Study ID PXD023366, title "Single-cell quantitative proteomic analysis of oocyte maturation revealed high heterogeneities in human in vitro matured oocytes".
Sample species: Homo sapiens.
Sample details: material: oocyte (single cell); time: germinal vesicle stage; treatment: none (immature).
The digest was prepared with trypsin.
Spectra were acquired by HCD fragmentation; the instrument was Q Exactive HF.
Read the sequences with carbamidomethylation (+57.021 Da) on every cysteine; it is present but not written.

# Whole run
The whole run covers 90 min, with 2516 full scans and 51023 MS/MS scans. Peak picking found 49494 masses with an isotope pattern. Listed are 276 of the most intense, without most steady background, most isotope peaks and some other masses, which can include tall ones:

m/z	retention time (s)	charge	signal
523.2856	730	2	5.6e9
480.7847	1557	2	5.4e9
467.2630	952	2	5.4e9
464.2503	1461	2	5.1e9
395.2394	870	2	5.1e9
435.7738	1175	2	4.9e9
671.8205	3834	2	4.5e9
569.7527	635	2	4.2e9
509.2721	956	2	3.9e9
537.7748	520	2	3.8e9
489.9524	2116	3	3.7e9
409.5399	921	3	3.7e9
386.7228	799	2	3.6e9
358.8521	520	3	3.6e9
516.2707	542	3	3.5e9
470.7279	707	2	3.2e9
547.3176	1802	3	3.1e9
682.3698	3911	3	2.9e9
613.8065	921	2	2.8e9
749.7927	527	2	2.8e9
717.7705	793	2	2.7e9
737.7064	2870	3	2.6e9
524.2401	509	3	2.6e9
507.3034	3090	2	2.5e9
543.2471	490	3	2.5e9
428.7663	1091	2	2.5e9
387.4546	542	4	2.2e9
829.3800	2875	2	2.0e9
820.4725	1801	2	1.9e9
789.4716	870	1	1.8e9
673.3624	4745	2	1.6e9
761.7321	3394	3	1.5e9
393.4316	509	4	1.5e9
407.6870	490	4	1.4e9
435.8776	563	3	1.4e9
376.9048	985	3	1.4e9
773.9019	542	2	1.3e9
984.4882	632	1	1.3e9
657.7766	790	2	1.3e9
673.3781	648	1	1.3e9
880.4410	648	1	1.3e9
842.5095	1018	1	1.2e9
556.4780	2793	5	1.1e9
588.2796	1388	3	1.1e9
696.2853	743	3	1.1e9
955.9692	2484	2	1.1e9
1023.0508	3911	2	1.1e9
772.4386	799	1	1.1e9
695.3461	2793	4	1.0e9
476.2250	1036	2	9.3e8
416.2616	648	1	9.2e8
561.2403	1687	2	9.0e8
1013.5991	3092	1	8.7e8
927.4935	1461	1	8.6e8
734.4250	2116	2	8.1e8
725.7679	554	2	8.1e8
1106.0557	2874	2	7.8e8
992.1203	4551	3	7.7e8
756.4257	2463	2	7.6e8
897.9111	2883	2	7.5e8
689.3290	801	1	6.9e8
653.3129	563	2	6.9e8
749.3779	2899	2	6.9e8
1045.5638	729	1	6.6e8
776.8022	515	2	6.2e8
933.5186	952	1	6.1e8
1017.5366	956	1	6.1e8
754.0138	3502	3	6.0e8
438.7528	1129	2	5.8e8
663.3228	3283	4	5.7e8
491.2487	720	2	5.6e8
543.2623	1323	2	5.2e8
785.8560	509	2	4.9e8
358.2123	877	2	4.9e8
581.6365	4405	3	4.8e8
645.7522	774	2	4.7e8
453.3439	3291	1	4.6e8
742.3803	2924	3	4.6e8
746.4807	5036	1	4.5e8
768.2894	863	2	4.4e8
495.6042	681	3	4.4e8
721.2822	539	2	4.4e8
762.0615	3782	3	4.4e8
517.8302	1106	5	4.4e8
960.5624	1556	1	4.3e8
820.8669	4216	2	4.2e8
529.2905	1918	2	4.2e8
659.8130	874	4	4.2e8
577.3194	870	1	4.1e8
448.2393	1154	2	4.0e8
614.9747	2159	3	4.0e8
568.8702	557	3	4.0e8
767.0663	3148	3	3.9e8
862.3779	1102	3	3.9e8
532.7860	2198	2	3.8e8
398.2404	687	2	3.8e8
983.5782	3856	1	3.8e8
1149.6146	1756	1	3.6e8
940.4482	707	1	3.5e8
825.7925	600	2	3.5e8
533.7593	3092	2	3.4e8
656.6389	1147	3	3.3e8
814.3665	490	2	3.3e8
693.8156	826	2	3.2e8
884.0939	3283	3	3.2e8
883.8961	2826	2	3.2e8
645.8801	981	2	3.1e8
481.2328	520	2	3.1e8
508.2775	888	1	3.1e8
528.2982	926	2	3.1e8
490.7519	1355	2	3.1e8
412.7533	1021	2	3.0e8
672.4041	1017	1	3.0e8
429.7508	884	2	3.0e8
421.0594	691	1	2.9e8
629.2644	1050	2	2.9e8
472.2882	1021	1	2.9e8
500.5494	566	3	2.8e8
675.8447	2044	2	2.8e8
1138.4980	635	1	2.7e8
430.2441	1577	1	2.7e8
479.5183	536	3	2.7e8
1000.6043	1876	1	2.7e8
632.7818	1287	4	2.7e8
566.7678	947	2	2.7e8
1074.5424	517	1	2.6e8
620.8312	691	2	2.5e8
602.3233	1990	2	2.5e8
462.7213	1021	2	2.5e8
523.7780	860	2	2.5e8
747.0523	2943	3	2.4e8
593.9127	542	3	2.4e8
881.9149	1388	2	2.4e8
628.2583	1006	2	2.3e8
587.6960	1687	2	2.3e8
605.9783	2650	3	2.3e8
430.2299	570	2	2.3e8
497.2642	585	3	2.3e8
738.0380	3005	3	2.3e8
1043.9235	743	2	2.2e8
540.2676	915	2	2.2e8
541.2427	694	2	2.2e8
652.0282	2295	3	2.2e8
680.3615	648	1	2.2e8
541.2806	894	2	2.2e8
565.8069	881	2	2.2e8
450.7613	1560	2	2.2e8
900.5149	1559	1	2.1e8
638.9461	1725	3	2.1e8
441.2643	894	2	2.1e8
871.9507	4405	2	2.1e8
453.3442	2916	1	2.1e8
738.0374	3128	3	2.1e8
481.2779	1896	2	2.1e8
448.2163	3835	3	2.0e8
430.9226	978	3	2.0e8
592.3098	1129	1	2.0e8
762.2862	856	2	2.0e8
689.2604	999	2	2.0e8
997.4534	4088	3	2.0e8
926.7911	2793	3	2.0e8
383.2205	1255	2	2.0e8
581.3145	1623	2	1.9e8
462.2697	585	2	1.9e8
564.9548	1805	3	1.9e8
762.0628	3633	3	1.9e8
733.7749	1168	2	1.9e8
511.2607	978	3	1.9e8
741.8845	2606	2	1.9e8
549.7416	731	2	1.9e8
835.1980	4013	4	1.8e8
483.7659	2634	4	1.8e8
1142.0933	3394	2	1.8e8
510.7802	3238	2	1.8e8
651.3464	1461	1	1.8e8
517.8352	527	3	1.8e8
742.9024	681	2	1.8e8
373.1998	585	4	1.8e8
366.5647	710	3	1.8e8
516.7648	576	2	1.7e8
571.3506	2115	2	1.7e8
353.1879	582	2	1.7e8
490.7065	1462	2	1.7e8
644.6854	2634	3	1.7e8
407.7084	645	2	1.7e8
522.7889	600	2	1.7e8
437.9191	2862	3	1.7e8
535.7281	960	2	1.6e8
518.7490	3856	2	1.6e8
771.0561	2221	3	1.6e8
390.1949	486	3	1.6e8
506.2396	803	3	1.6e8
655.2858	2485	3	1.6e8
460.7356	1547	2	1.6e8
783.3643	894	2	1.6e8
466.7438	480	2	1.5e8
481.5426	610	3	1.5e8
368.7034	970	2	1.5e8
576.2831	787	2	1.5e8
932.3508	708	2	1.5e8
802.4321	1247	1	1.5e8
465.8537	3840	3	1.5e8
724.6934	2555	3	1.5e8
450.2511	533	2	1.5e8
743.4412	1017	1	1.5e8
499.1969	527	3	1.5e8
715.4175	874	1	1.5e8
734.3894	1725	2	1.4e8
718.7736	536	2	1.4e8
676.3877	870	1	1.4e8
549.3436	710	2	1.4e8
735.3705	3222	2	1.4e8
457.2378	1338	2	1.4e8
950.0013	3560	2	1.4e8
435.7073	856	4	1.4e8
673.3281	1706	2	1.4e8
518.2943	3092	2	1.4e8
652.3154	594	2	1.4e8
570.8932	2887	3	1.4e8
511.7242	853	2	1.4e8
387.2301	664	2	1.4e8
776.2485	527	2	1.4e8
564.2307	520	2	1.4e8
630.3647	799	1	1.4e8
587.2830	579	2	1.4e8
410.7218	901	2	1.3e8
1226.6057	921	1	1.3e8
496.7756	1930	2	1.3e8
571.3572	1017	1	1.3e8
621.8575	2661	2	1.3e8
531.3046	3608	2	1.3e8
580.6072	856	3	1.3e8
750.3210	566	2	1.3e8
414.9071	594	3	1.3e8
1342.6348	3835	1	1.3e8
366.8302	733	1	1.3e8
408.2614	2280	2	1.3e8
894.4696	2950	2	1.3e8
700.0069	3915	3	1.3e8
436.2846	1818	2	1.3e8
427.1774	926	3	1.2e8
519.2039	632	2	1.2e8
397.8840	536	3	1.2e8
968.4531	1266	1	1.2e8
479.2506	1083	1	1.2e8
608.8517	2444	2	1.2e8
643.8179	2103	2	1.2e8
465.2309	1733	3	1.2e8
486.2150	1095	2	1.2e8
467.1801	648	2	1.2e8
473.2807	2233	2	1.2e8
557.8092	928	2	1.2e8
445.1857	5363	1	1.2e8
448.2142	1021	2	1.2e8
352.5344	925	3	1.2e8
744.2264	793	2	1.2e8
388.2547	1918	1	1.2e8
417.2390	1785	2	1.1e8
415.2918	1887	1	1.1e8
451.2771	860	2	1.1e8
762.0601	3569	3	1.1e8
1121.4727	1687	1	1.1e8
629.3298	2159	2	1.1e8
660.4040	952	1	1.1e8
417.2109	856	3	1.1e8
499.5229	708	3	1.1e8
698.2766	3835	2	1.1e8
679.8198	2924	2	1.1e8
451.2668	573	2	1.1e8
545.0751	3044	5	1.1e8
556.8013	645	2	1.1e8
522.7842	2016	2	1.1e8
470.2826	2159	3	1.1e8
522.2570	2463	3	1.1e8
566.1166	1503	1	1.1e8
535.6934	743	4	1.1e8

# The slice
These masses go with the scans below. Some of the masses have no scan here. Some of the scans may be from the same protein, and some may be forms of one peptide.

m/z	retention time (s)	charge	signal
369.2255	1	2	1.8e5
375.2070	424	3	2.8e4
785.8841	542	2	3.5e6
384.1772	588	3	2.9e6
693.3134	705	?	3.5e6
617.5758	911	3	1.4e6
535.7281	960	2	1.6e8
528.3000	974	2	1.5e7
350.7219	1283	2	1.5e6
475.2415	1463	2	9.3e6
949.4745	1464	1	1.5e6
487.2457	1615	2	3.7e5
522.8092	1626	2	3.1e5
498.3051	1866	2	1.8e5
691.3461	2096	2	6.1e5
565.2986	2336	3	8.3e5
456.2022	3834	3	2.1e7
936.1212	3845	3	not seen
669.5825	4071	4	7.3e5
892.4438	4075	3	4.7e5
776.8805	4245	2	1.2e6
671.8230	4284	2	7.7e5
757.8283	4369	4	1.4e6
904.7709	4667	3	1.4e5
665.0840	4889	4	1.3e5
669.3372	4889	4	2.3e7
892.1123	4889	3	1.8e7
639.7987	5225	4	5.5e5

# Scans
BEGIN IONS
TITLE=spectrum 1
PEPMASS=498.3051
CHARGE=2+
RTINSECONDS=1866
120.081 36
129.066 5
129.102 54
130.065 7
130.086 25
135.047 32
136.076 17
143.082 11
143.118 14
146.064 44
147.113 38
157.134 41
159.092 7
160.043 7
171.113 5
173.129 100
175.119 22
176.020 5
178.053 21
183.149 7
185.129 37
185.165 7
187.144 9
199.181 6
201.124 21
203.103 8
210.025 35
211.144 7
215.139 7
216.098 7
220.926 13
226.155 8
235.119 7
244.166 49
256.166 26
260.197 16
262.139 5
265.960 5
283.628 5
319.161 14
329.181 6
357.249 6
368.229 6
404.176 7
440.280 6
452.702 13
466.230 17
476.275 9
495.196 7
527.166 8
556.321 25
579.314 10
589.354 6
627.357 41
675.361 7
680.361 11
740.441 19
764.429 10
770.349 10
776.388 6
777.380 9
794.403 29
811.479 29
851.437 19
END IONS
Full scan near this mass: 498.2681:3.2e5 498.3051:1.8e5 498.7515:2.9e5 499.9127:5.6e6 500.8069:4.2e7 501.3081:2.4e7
Peptide: ALALAGNPLR - 99%
Peaks accounted for: 175.119 (y1) | 556.321 (y5) | 627.357 (y6) | 740.441 (y7) | 811.479 (y8) | 185.129 (b2) | 256.166 (b3) | 368.229 (y3-NH3) | 157.134 (a2)

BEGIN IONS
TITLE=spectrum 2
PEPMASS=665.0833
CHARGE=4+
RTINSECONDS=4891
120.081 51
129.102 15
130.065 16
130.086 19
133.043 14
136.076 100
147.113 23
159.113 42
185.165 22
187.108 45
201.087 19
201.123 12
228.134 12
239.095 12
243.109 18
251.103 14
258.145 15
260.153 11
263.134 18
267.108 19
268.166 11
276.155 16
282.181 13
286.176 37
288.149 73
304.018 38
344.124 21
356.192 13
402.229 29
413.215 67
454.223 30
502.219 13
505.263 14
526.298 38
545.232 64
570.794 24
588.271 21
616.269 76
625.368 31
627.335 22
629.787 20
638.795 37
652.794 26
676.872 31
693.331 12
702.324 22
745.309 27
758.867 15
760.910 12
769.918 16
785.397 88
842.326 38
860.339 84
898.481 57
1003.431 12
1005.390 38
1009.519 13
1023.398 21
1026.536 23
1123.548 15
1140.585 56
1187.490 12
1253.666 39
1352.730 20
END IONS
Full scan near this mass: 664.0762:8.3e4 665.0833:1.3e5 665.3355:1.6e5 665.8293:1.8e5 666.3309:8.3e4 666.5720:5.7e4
Peptide: unassigned

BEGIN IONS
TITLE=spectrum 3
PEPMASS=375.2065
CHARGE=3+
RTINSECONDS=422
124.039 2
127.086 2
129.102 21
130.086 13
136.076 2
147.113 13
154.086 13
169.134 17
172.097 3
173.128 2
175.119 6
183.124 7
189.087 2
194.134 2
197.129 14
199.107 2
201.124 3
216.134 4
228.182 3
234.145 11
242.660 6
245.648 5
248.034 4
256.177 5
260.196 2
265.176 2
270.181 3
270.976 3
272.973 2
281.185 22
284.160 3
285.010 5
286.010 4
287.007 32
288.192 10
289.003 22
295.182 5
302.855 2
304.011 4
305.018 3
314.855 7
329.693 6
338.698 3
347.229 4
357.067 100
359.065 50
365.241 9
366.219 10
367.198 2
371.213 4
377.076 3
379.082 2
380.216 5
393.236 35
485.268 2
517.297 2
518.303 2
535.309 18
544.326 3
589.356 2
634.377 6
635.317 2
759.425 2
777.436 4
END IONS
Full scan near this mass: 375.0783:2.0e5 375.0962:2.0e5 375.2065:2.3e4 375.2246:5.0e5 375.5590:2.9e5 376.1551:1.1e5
Peptide: DLYAAESIIK isolated at M+1 - 30%
Peaks accounted for: 147.113 (y1) | 260.196 (y2) | 589.356 (y5) | 295.182 (y5++) | 366.219 (y7++) | 129.102 (y1-H2O) | 130.086 (y1-NH3) | 201.124 (a2) | 136.076 (imm Y)

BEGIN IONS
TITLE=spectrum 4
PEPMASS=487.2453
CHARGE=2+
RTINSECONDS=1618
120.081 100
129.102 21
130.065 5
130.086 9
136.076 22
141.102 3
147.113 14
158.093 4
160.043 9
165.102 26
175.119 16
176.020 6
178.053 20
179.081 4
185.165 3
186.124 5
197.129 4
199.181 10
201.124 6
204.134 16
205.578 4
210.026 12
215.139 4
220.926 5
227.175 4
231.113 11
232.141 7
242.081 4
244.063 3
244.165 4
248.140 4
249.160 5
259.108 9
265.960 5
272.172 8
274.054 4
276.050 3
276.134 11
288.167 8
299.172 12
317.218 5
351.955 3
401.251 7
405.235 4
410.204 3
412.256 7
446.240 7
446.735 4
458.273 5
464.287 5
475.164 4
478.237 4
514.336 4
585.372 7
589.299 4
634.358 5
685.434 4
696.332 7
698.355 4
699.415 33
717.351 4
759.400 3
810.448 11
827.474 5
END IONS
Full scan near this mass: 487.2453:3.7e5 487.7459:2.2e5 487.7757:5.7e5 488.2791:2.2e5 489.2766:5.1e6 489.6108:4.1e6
Peptide: QFSM[Oxidation]FLGK - 99%
Peaks accounted for: 147.113 (y1) | 204.134 (y2) | 317.218 (y3) | 464.287 (y4) | 698.355 (y6) | 276.134 (b2) | 129.102 (y1-H2O) | 130.086 (y1-NH3) | 186.124 (y2-H2O) | 634.358 (y6-CH4SO) | 259.108 (b2-NH3) | 248.140 (a2) | 478.237 (precursor-H2O++) | 120.081 (imm F)

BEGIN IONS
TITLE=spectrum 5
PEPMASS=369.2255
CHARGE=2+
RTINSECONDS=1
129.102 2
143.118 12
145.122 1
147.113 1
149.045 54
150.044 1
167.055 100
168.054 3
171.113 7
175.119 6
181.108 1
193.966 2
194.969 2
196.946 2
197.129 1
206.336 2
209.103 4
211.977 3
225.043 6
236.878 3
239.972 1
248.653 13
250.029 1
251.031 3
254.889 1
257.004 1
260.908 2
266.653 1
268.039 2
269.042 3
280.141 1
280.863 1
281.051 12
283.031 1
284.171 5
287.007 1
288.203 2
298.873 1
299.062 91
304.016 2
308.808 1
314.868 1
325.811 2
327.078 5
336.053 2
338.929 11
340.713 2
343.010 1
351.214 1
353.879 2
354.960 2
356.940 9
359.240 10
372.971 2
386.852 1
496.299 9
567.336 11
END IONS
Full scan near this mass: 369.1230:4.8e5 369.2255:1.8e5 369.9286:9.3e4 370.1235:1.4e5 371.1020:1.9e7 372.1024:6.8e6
Peptide: GLAHAIR - 99%
Peaks accounted for: 175.119 (y1) | 288.203 (y2) | 359.240 (y3) | 496.299 (y4) | 248.653 (y4++) | 567.336 (y5) | 284.171 (y5++) | 340.713 (y6++) | 171.113 (b2) | 143.118 (a2)

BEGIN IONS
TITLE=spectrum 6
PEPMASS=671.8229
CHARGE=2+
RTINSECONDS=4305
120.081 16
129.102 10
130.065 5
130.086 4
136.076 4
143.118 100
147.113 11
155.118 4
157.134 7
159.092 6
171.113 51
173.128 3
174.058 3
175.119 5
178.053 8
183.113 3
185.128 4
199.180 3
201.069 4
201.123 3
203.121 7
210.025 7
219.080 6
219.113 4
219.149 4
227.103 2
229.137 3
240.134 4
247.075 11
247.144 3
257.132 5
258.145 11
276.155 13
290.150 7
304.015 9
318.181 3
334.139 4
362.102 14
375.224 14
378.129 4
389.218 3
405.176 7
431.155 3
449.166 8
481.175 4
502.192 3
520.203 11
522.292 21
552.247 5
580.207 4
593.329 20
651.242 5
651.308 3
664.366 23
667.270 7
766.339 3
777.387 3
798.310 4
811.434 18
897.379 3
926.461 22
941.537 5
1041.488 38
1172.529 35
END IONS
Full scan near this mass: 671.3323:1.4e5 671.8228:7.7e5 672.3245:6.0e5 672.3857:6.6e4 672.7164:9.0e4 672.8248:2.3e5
Peptide: AVMDDFAAFVEK - 99%
Peaks accounted for: 147.113 (y1) | 276.155 (y2) | 375.224 (y3) | 522.292 (y4) | 593.329 (y5) | 664.366 (y6) | 811.434 (y7) | 926.461 (y8) | 1041.488 (y9) | 1172.529 (y10) | 171.113 (b2) | 129.102 (y1-H2O) | 130.086 (y1-NH3) | 258.145 (y2-H2O) | 143.118 (a2) | 219.080 (MD-CO internal) | 219.113 (FA internal) | 219.149 (FV-CO internal) | 247.075 (MD internal) | 247.144 (FV internal) | 290.150 (FAA internal) | 318.181 (AFV internal) | 334.139 (DFA internal) | 362.102 (MDD internal) | 378.129 (DDF internal) | 389.218 (AAFV internal) | 405.176 (DFAA internal) | 449.166 (DDFA internal) | 120.081 (imm F)

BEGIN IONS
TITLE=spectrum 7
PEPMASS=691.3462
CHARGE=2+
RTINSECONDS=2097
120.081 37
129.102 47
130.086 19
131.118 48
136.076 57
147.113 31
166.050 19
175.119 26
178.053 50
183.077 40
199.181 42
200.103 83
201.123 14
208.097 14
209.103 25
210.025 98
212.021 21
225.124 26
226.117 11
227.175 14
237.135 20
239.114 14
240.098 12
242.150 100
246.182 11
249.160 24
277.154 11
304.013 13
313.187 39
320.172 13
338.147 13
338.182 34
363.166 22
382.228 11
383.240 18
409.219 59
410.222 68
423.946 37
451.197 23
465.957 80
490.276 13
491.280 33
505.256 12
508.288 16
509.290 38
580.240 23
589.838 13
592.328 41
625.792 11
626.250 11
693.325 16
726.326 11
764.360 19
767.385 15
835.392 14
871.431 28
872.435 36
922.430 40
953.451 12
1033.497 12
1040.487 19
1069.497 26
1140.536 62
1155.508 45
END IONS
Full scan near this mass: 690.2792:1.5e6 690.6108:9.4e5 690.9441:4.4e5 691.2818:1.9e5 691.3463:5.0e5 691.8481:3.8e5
Peptide: LLDSGEYVCVAR - 90%
Peaks accounted for: 175.119 (y1) | 505.256 (y4) | 767.385 (y6) | 953.451 (y8) | 1040.487 (y9) | 1155.508 (y10) | 227.175 (b2) | 625.792 (y11-H2O++) | 199.181 (a2) | 136.076 (imm Y)

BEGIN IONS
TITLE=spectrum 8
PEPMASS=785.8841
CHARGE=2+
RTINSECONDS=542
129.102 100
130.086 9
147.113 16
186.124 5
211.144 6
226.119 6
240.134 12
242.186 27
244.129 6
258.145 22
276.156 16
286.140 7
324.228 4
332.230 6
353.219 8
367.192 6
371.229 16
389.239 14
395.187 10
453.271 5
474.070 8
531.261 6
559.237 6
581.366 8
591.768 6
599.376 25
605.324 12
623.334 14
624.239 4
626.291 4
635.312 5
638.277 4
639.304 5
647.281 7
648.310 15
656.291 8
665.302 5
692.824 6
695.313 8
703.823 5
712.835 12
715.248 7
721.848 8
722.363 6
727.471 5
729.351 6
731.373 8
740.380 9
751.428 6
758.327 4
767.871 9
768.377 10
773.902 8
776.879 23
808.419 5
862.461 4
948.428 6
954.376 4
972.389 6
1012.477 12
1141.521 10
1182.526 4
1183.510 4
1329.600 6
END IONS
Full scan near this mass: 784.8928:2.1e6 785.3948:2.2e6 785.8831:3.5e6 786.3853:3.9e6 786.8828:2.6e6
Peptide: LKECCEKPLLEK plus an aluminium ion in place of three protons (+23.958 Da), site not determined - 90%
Peaks accounted for: 147.113 (y1) | 276.156 (y2) | 389.239 (y3) | 599.376 (y5) | 727.471 (y6) | 665.302 (y10++) | 729.351 (y11++) | 242.186 (b2) | 371.229 (b3) | 531.261 (b4) | 972.389 (b7) | 1182.526 (b9) | 591.768 (b9++) | 648.310 (b10++) | 712.835 (b11++) | 129.102 (y1-H2O) | 130.086 (y1-NH3) | 258.145 (y2-H2O) | 581.366 (y5-H2O) | 862.461 (y7-H2O) | 1183.510 (y9-NH3) | 656.291 (y10-H2O++) | 353.219 (b3-H2O) | 954.376 (b7-H2O) | 639.304 (b10-H2O++) | 703.823 (b11-H2O++) | 776.879 (precursor-H2O++) | 211.144 (PL internal) | 324.228 (PLL internal) | 453.271 (PLLE internal) | 474.070 (CCE[Cation:Al] internal)

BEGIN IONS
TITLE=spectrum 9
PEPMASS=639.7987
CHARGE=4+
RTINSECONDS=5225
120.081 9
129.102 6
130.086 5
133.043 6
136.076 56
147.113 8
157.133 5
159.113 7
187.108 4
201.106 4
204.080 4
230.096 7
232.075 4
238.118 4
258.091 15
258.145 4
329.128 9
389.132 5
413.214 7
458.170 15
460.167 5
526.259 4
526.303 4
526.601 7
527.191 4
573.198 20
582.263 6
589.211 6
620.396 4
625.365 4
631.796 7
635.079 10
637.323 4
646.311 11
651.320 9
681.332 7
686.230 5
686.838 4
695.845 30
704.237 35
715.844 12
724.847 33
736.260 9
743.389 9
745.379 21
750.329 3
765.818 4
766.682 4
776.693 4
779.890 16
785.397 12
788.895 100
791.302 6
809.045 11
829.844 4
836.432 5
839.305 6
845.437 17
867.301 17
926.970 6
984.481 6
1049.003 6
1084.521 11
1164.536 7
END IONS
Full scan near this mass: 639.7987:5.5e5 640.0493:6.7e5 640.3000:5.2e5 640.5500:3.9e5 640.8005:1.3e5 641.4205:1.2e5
Peptide: no peptide assigned

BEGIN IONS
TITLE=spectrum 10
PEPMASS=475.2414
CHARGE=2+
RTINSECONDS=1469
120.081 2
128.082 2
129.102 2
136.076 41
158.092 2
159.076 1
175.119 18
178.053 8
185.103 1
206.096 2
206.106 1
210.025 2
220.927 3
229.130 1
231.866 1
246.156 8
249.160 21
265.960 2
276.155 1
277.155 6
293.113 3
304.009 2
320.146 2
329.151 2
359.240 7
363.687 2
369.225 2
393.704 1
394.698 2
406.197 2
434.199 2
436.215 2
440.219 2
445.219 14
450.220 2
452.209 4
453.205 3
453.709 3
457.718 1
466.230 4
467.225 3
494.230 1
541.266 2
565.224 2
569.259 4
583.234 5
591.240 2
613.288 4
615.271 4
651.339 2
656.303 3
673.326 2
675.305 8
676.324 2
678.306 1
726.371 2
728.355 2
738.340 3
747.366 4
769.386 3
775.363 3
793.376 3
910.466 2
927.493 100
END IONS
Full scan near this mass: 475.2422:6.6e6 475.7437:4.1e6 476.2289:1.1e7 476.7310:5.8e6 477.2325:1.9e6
Peptide: YLYEIAR + a sodium ion in place of a proton (+21.982 Da) (site open) - 90%
Peaks accounted for: 175.119 (y1) | 246.156 (y2) | 359.240 (y3) | 673.326 (y5) | 277.155 (b2) | 440.219 (b3) | 591.240 (b4) | 775.363 (b6) | 158.092 (y1-NH3) | 229.130 (y2-NH3) | 656.303 (y5-NH3) | 769.386 (y6-NH3) | 249.160 (a2) | 747.366 (a6) | 541.266 (LYE[Cation:Na]I internal) | 136.076 (imm Y)

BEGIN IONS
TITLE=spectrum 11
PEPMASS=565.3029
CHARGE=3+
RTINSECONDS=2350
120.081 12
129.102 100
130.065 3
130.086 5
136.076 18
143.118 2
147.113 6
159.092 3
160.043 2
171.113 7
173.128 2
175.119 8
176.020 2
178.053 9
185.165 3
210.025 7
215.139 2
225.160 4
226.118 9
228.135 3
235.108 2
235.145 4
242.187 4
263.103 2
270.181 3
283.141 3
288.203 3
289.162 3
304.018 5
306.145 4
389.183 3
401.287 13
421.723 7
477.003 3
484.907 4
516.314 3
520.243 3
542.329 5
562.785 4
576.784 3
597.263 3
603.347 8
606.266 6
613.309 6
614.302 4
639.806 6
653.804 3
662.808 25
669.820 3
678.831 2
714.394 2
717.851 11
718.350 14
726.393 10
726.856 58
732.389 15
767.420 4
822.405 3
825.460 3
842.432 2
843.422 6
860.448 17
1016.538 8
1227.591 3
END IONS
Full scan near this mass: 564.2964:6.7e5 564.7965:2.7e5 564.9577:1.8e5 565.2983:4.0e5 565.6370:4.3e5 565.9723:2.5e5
Peptide: LKPQYLEELPGQLK with a potassium ion in place of a proton (+37.956 Da) (unlocalised) - 90%
Peaks accounted for: 147.113 (y1) | 542.329 (y5) | 822.405 (y7) | 1227.591 (y10) | 614.302 (y10++) | 726.856 (y12++) | 484.907 (y12+++) | 242.187 (b2) | 520.243 (b8++) | 576.784 (b9++) | 717.851 (b12++) | 129.102 (y1-H2O) | 130.086 (y1-NH3) | 669.820 (y11-NH3++) | 718.350 (y12-NH3++) | 225.160 (b2-NH3) | 283.141 (PGQ internal) | 389.183 (PQY internal) | 136.076 (imm Y)

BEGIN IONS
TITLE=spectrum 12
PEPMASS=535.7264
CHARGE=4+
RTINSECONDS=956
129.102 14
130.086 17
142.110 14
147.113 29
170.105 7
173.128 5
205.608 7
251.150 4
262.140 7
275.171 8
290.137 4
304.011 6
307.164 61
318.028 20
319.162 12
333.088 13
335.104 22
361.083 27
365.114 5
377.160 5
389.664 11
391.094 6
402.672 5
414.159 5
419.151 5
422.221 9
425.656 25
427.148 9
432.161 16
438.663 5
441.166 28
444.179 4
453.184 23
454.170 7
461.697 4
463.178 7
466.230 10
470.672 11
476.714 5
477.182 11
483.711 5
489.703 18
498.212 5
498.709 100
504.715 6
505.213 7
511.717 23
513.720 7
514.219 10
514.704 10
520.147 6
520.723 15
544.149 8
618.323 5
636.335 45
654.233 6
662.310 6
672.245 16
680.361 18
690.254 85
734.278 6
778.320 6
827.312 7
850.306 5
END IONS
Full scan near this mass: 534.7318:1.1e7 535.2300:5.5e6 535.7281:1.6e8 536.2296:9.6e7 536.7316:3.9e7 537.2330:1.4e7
Peptide: unknown

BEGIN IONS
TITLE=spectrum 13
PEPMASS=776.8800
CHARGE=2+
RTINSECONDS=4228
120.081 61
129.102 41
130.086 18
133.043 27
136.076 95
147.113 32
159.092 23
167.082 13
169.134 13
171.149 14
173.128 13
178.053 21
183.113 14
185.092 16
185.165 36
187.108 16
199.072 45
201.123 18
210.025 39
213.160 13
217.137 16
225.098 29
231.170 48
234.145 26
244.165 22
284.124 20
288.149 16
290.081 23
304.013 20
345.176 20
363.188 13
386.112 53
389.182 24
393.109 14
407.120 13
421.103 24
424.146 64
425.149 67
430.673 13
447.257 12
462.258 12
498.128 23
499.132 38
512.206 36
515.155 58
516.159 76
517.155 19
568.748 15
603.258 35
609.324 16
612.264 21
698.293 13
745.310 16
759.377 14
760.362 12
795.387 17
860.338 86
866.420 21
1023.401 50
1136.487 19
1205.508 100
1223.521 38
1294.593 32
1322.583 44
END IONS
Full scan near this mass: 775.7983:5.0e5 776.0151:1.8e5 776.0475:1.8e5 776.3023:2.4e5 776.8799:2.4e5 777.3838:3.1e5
Peptide: RMPCAEDYLSVVL - 99%
Peaks accounted for: 231.170 (y2) | 288.149 (b2) | 745.310 (b6) | 860.338 (b7) | 430.673 (b7++) | 1023.401 (b8) | 512.206 (b8++) | 1136.487 (b9) | 568.748 (b9++) | 1223.521 (b10) | 612.264 (b10++) | 1322.583 (b11) | 213.160 (y2-H2O) | 1205.508 (b10-H2O) | 603.258 (b10-H2O++) | 1294.593 (a11) | 133.043 (imm C(cam)) | 136.076 (imm Y)

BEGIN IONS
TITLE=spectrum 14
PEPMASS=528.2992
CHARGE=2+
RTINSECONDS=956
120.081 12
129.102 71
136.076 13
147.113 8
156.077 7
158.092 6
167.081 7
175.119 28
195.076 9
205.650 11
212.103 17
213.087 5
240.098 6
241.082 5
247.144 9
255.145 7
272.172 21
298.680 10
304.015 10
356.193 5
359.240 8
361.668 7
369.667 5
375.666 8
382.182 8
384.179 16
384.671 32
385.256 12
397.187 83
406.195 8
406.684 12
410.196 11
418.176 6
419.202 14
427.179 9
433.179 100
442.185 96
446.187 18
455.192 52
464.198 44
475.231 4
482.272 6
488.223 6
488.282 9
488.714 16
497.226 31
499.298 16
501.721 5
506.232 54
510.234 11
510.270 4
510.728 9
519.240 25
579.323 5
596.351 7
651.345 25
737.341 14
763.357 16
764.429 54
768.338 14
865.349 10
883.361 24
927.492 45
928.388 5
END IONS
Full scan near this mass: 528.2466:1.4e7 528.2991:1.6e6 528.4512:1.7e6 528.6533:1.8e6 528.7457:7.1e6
Peptide: KYLYEIAR - 99%
Peaks accounted for: 175.119 (y1) | 359.240 (y3) | 488.282 (y4) | 651.345 (y5) | 764.429 (y6) | 927.492 (y7) | 158.092 (y1-NH3) | 136.076 (imm Y)

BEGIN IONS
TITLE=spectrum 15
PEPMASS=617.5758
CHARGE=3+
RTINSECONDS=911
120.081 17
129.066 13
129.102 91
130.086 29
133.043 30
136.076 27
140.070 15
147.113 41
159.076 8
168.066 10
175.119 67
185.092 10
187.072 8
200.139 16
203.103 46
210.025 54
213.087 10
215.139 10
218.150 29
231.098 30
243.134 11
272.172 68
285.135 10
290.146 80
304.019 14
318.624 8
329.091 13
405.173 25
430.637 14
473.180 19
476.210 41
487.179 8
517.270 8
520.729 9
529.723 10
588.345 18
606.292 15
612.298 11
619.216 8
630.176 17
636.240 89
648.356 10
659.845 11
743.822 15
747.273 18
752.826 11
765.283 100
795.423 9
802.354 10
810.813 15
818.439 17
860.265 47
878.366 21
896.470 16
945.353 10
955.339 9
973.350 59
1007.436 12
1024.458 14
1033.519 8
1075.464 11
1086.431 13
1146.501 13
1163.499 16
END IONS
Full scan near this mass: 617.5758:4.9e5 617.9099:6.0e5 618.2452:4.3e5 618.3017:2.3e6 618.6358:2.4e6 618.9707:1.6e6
Peptide: TECCHGDLLECADDR - 99%
Peaks accounted for: 175.119 (y1) | 290.146 (y2) | 405.173 (y3) | 476.210 (y4) | 636.240 (y5) | 318.624 (y5++) | 765.283 (y6) | 878.366 (y7) | 1163.499 (y10) | 810.813 (y13++) | 231.098 (b2) | 860.265 (b7) | 430.637 (b7++) | 973.350 (b8) | 487.179 (b8++) | 1086.431 (b9) | 619.216 (y5-NH3) | 747.273 (y6-H2O) | 213.087 (b2-H2O) | 955.339 (b8-H2O) | 203.103 (a2) | 945.353 (a8) | 159.076 (AD-CO internal) | 187.072 (AD internal) | 215.139 (LE-CO internal) | 243.134 (LE internal) | 133.043 (imm C(cam))

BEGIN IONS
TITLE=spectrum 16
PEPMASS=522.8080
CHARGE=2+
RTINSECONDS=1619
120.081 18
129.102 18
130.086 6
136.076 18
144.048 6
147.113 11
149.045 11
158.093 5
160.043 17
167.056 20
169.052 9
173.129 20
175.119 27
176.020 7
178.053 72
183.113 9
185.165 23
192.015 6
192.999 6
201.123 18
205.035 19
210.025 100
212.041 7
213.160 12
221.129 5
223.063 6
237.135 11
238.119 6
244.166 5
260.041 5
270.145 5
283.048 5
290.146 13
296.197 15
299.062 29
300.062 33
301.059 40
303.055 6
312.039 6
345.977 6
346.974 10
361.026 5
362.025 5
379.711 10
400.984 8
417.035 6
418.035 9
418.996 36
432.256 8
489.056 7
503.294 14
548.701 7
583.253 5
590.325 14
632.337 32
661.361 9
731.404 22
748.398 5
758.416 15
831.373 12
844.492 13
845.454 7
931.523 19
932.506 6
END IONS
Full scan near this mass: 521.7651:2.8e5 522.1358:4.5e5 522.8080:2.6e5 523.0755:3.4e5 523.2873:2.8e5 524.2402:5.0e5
Peptide: ISLVEAGVTR - 99%
Peaks accounted for: 175.119 (y1) | 432.256 (y4) | 503.294 (y5) | 632.337 (y6) | 731.404 (y7) | 844.492 (y8) | 931.523 (y9) | 201.123 (b2) | 158.093 (y1-NH3) | 183.113 (b2-H2O) | 296.197 (b3-H2O) | 173.129 (a2)
Likely also present: LSSPATLNSR/2 at m/z 523.29, with 590.325 (y5) | 661.361 (y6) | 758.416 (y7) | 845.454 (y8)

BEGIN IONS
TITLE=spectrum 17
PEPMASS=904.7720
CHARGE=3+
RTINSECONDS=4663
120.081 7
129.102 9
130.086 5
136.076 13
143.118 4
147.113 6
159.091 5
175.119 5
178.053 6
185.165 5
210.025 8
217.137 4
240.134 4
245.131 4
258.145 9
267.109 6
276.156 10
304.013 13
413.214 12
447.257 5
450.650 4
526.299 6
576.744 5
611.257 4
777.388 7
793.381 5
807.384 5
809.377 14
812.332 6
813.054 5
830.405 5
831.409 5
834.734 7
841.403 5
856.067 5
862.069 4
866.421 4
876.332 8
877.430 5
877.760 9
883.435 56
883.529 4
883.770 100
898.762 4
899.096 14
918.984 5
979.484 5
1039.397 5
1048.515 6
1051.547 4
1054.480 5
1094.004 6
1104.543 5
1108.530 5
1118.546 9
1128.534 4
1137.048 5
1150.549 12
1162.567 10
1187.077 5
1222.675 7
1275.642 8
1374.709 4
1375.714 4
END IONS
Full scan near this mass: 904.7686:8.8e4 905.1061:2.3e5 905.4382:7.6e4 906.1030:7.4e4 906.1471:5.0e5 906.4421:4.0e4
Peptide: unknown

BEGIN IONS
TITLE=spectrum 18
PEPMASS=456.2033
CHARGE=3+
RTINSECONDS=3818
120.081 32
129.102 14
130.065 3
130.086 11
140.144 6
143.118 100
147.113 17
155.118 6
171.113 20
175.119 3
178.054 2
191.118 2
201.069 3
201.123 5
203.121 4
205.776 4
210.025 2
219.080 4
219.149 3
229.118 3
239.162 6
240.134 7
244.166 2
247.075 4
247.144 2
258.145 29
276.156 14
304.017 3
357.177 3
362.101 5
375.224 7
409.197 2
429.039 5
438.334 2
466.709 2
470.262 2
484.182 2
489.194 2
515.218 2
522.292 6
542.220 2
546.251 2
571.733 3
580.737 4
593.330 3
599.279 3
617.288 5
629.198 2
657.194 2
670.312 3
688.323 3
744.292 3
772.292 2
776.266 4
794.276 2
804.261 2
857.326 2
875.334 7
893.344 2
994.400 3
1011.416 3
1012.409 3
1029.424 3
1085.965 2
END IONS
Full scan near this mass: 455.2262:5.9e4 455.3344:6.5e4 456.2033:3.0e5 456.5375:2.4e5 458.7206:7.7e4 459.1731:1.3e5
Compared with scan 6, the neutral mass is about 23.96 Da heavier. Shared peaks include that scan's b2, y1, y2, y3, y4 and y5.
Peptide: AVMDDFAAFVEK with an aluminium ion in place of three protons (+23.958 Da) (unlocalised) - 90%
Peaks accounted for: 147.113 (y1) | 276.156 (y2) | 375.224 (y3) | 522.292 (y4) | 593.330 (y5) | 171.113 (b2) | 129.102 (y1-H2O) | 130.086 (y1-NH3) | 258.145 (y2-H2O) | 466.709 (y8-H2O++) | 143.118 (a2) | 201.123 (VE-CO internal) | 219.080 (MD-CO internal) | 219.149 (FV-CO internal) | 229.118 (VE internal) | 247.075 (MD internal) | 247.144 (FV internal) | 120.081 (imm F)

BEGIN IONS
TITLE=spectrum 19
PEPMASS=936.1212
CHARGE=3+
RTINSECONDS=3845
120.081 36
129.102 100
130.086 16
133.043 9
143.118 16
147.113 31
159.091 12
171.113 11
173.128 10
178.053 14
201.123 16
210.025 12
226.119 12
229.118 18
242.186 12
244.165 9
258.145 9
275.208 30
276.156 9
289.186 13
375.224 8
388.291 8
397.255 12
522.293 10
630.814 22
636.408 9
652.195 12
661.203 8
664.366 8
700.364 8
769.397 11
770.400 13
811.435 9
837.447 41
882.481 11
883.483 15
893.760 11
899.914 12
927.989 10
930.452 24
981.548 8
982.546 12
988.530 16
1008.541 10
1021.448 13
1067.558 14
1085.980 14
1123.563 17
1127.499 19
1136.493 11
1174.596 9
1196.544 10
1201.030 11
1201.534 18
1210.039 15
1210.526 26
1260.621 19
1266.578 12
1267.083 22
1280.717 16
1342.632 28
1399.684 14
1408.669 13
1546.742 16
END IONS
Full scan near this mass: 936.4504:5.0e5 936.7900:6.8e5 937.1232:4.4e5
Peptide: [Formyl]-LVRPEVDVMCTAFHDNEETFLKK - 75%
Peaks accounted for: 147.113 (y1) | 275.208 (y2) | 388.291 (y3) | 636.408 (y5) | 1008.541 (y8) | 1123.563 (y9) | 1260.621 (y10) | 630.814 (y10++) | 397.255 (b3) | 837.447 (b7) | 1067.558 (b9) | 1546.742 (b13) | 899.914 (b15++) | 1085.980 (b18++) | 1136.493 (b19++) | 1210.039 (b20++) | 1266.578 (b21++) | 129.102 (y1-H2O) | 130.086 (y1-NH3) | 1196.544 (y20-H2O++) | 1127.499 (b19-H2O++) | 1201.030 (b20-H2O++) | 1201.534 (b20-NH3++) | 930.452 (precursor-NH3+++) | 201.123 (EV-CO internal) | 229.118 (EV internal) | 242.186 (LK internal) | 120.081 (imm F) | 133.043 (imm C(cam)) | 1267.083 (b21++ isotope)

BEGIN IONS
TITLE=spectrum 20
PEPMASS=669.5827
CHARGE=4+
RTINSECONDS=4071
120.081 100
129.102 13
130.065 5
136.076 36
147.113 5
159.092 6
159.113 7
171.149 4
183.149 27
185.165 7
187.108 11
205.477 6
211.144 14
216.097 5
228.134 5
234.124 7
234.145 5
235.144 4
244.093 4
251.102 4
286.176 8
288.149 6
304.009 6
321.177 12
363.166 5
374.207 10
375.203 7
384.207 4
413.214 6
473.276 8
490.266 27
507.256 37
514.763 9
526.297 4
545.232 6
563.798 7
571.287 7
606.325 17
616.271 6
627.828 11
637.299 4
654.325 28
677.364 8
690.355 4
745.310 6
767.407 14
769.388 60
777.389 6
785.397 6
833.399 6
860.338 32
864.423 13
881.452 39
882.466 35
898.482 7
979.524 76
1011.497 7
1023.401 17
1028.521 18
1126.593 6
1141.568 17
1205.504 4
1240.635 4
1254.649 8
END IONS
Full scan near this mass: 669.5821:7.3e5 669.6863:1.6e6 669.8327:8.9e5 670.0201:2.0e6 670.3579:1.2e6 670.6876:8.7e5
Against scan 13, the neutral mass is about 1122.56 Da heavier. Recurring here: that scan's b2, b6, b7 and b8.
Peptide: RMPCAEDYLSVVLN[Deamidated]QLCVLHEK - 85%; else RMPCAEDYLSVVLNQ[Deamidated]LCVLHEK - 10%
Fragments explained for the first candidate: 147.113 (y1) | 413.214 (y3) | 526.297 (y4) | 785.397 (y6) | 898.482 (y7) | 1141.568 (y9) | 571.287 (y9++) | 1254.649 (y10) | 627.828 (y10++) | 677.364 (y11++) | 288.149 (b2) | 545.232 (b4) | 616.271 (b5) | 745.310 (b6) | 860.338 (b7) | 1023.401 (b8) | 129.102 (y1-H2O) | 881.452 (y7-NH3) | 1205.504 (b10-H2O) | 286.176 (SVV internal) | 136.076 (imm Y)

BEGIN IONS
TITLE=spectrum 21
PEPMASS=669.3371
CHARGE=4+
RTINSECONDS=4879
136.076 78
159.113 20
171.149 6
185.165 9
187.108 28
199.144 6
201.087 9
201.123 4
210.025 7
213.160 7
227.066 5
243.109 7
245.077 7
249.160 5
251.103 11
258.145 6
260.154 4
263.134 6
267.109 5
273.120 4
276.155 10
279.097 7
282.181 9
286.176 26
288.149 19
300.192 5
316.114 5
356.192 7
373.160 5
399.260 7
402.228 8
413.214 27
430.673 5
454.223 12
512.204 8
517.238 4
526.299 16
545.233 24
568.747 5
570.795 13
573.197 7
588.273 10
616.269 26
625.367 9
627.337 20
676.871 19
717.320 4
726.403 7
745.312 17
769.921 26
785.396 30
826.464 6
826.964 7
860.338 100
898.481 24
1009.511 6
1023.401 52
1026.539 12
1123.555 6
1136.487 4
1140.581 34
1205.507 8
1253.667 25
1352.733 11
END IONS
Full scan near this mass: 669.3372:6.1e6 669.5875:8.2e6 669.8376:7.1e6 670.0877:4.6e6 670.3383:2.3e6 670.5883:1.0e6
Against scan 20, this peptide measures about 0.98 Da lighter. The peaks in common include scan 20's b5, b6, b7, b8, y3, y4, y6 and y7. Shifted by that mass, divided by the ion's charge: scan 20's y9 to 1140.581, y9++ to 570.795, y10 to 1253.667, y10++ to 627.337, y11++ to 676.871.
Peptide: RMPCAEDYLSVVLNQLCVLHEK - 99%
Peaks accounted for: 276.155 (y2) | 413.214 (y3) | 526.299 (y4) | 625.367 (y5) | 785.396 (y6) | 898.481 (y7) | 1026.539 (y8) | 1140.581 (y9) | 570.795 (y9++) | 1253.667 (y10) | 627.337 (y10++) | 1352.733 (y11) | 676.871 (y11++) | 726.403 (y12++) | 769.921 (y13++) | 826.464 (y14++) | 288.149 (b2) | 545.233 (b4) | 273.120 (b4++) | 616.269 (b5) | 745.312 (b6) | 373.160 (b6++) | 860.338 (b7) | 430.673 (b7++) | 1023.401 (b8) | 512.204 (b8++) | 1136.487 (b9) | 568.747 (b9++) | 258.145 (y2-H2O) | 1009.511 (y8-NH3) | 1123.555 (y9-NH3) | 1205.507 (b10-H2O) | 260.154 (a2) | 517.238 (a4) | 588.273 (a5) | 717.320 (a6) | 159.113 (SV-CO internal) | 171.149 (VV-CO internal) | 185.165 (VL-CO internal) | 187.108 (SV internal) | 199.144 (VV internal) | 201.087 (AE internal) | 201.123 (LS internal) | 213.160 (VL internal) | 227.066 (ED-H2O internal) | 243.109 (NQ internal) | 245.077 (ED internal) | 251.103 (DY-CO internal) | 267.109 (HE internal) | 279.097 (DY internal) | 282.181 (LSV-H2O internal) | 286.176 (SVV internal) | 300.192 (LSV internal) | 316.114 (AED internal) | 356.192 (LNQ internal) | 399.260 (LSVV internal) | 573.197 (PCAED internal) | 136.076 (imm Y) | 826.964 (y14++ isotope)

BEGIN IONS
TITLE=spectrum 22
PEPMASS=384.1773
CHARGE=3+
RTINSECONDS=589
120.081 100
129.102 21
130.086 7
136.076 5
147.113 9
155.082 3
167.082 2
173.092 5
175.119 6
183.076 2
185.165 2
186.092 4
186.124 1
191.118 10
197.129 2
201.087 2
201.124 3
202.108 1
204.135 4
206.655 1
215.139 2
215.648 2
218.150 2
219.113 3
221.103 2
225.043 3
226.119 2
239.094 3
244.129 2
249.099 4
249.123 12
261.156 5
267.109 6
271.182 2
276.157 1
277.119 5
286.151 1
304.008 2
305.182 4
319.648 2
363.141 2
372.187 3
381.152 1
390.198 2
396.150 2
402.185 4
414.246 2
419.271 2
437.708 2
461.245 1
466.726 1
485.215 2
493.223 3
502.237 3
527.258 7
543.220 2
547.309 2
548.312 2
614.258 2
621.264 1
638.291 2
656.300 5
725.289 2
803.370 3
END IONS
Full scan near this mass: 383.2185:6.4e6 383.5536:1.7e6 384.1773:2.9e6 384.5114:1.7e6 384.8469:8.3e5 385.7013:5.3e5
Peptide: FEAFEHENK - 99%
Peaks accounted for: 147.113 (y1) | 261.156 (y2) | 390.198 (y3) | 527.258 (y4) | 656.300 (y5) | 803.370 (y6) | 402.185 (y6++) | 437.708 (y7++) | 277.119 (b2) | 129.102 (y1-H2O) | 130.086 (y1-NH3) | 244.129 (y2-NH3) | 372.187 (y3-H2O) | 638.291 (y5-H2O) | 319.648 (y5-H2O++) | 493.223 (y8-H2O++) | 249.123 (a2) | 173.092 (EA-CO internal) | 183.076 (EA-H2O internal) | 191.118 (AF-CO internal) | 201.087 (EA internal) | 219.113 (AF internal) | 249.099 (EH-H2O internal) | 267.109 (EH internal) | 363.141 (HEN-H2O internal) | 381.152 (HEN internal) | 396.150 (EHE internal) | 485.215 (AFEH internal) | 543.220 (FEHE internal) | 120.081 (imm F)

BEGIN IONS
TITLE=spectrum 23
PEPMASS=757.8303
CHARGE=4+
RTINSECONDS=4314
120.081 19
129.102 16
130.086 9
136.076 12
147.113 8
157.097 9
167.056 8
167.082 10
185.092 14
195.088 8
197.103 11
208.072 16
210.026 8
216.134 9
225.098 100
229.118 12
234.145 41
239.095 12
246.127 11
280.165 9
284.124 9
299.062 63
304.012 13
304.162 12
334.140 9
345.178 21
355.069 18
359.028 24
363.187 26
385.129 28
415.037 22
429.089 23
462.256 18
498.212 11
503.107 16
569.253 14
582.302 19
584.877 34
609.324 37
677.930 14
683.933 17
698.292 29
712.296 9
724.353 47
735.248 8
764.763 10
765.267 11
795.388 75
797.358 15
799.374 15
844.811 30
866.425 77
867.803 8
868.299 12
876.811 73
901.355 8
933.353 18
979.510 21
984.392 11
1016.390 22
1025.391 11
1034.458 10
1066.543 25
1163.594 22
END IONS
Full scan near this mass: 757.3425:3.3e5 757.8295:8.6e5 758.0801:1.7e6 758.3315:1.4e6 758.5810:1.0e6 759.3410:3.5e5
Peptide: SHCIAEVENDEM[Oxidation]PADLPSLAADFVESK with a potassium ion in place of a proton (+37.956 Da); the site is not settled - 90%
Peaks accounted for: 147.113 (y1) | 234.145 (y2) | 363.187 (y3) | 462.256 (y4) | 609.324 (y5) | 724.353 (y6) | 795.388 (y7) | 866.425 (y8) | 979.510 (y9) | 1066.543 (y10) | 1163.594 (y11) | 582.302 (y11++) | 225.098 (b2) | 385.129 (b3) | 498.212 (b4) | 569.253 (b5) | 698.292 (b6) | 797.358 (b7) | 876.811 (b15++) | 933.353 (b16++) | 1025.391 (b18++) | 129.102 (y1-H2O) | 130.086 (y1-NH3) | 216.134 (y2-H2O) | 345.178 (y3-H2O) | 867.803 (b15-H2O++) | 868.299 (b15-NH3++) | 1016.390 (b18-H2O++) | 197.103 (a2) | 157.097 (PS-CO internal) | 167.082 (PS-H2O internal) | 185.092 (PS internal) | 229.118 (EV internal) | 284.124 (PAD internal) | 334.140 (ADF internal) | 120.081 (imm F)

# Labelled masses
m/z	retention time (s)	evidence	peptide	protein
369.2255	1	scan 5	GLAHAIR	GSTM3 (or a close relative)
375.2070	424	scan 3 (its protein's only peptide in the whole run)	DLYAAESIIK isolated at M+1 (only a guess)	CRPPA, if the peptide is right (rests on one peptide)
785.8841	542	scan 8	LKECCEKPLLEK and an aluminium ion in place of three protons (+23.958 Da), position not fixed by the fragments	ALB
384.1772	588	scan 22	FEAFEHENK	VPS29
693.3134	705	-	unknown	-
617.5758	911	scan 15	TECCHGDLLECADDR	ALB
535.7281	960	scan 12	unknown	-
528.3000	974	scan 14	KYLYEIAR	ALB
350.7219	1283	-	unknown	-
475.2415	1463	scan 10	YLYEIAR with a sodium ion in place of a proton (+21.982 Da) (unlocalised)	ALB
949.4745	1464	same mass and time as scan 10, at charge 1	YLYEIAR and a sodium ion in place of a proton (+21.982 Da), position not fixed by the fragments	ALB
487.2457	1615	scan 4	QFSM[Oxidation]FLGK	GSTM3
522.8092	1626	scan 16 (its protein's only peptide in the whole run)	ISLVEAGVTR	CRPPA (rests on one peptide)
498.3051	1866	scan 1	ALALAGNPLR	LRRN4
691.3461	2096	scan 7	LLDSGEYVCVAR	IGSF10
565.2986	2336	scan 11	LKPQYLEELPGQLK plus a potassium ion in place of a proton (+37.956 Da), site not determined	GSTM3
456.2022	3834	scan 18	AVMDDFAAFVEK, carrying an aluminium ion in place of three protons (+23.958 Da) at an undetermined site	ALB
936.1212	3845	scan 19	[Formyl]-LVRPEVDVMCTAFHDNEETFLKK (uncertain)	ALB, if the peptide is right
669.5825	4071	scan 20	RMPCAEDYLSVVLN[Deamidated]QLCVLHEK (site uncertain)	ALB
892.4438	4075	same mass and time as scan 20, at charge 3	RMPCAEDYLSVVLN[Deamidated]QLCVLHEK (site uncertain)	ALB
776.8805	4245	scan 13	RMPCAEDYLSVVL	ALB
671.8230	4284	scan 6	AVMDDFAAFVEK	ALB
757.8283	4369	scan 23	SHCIAEVENDEM[Oxidation]PADLPSLAADFVESK with a potassium ion in place of a proton (+37.956 Da); the site is not settled	ALB
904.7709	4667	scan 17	unknown	-
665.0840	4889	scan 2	unknown	-
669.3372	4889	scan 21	RMPCAEDYLSVVLNQLCVLHEK	ALB
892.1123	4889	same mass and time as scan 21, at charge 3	RMPCAEDYLSVVLNQLCVLHEK	ALB
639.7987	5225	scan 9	unknown	-

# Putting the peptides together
- Scans 4, 5 and 11: 3 peptides of Glutathione S-transferase Mu 3 (GSTM3, P21266). These scans cover residues 16-22 and 127-148 of its 225 residues. 1 of the peptides could also come from a close relative.
- Scans 6, 8, 10, 13, 14, 15, 18, 20, 21 and 23: 8 peptides of Albumin (ALB, P02768). These scans cover residues 161-168, 267-281, 299-337, 469-490 and 570-581 of its 609 residues. Scan 19 may belong here too.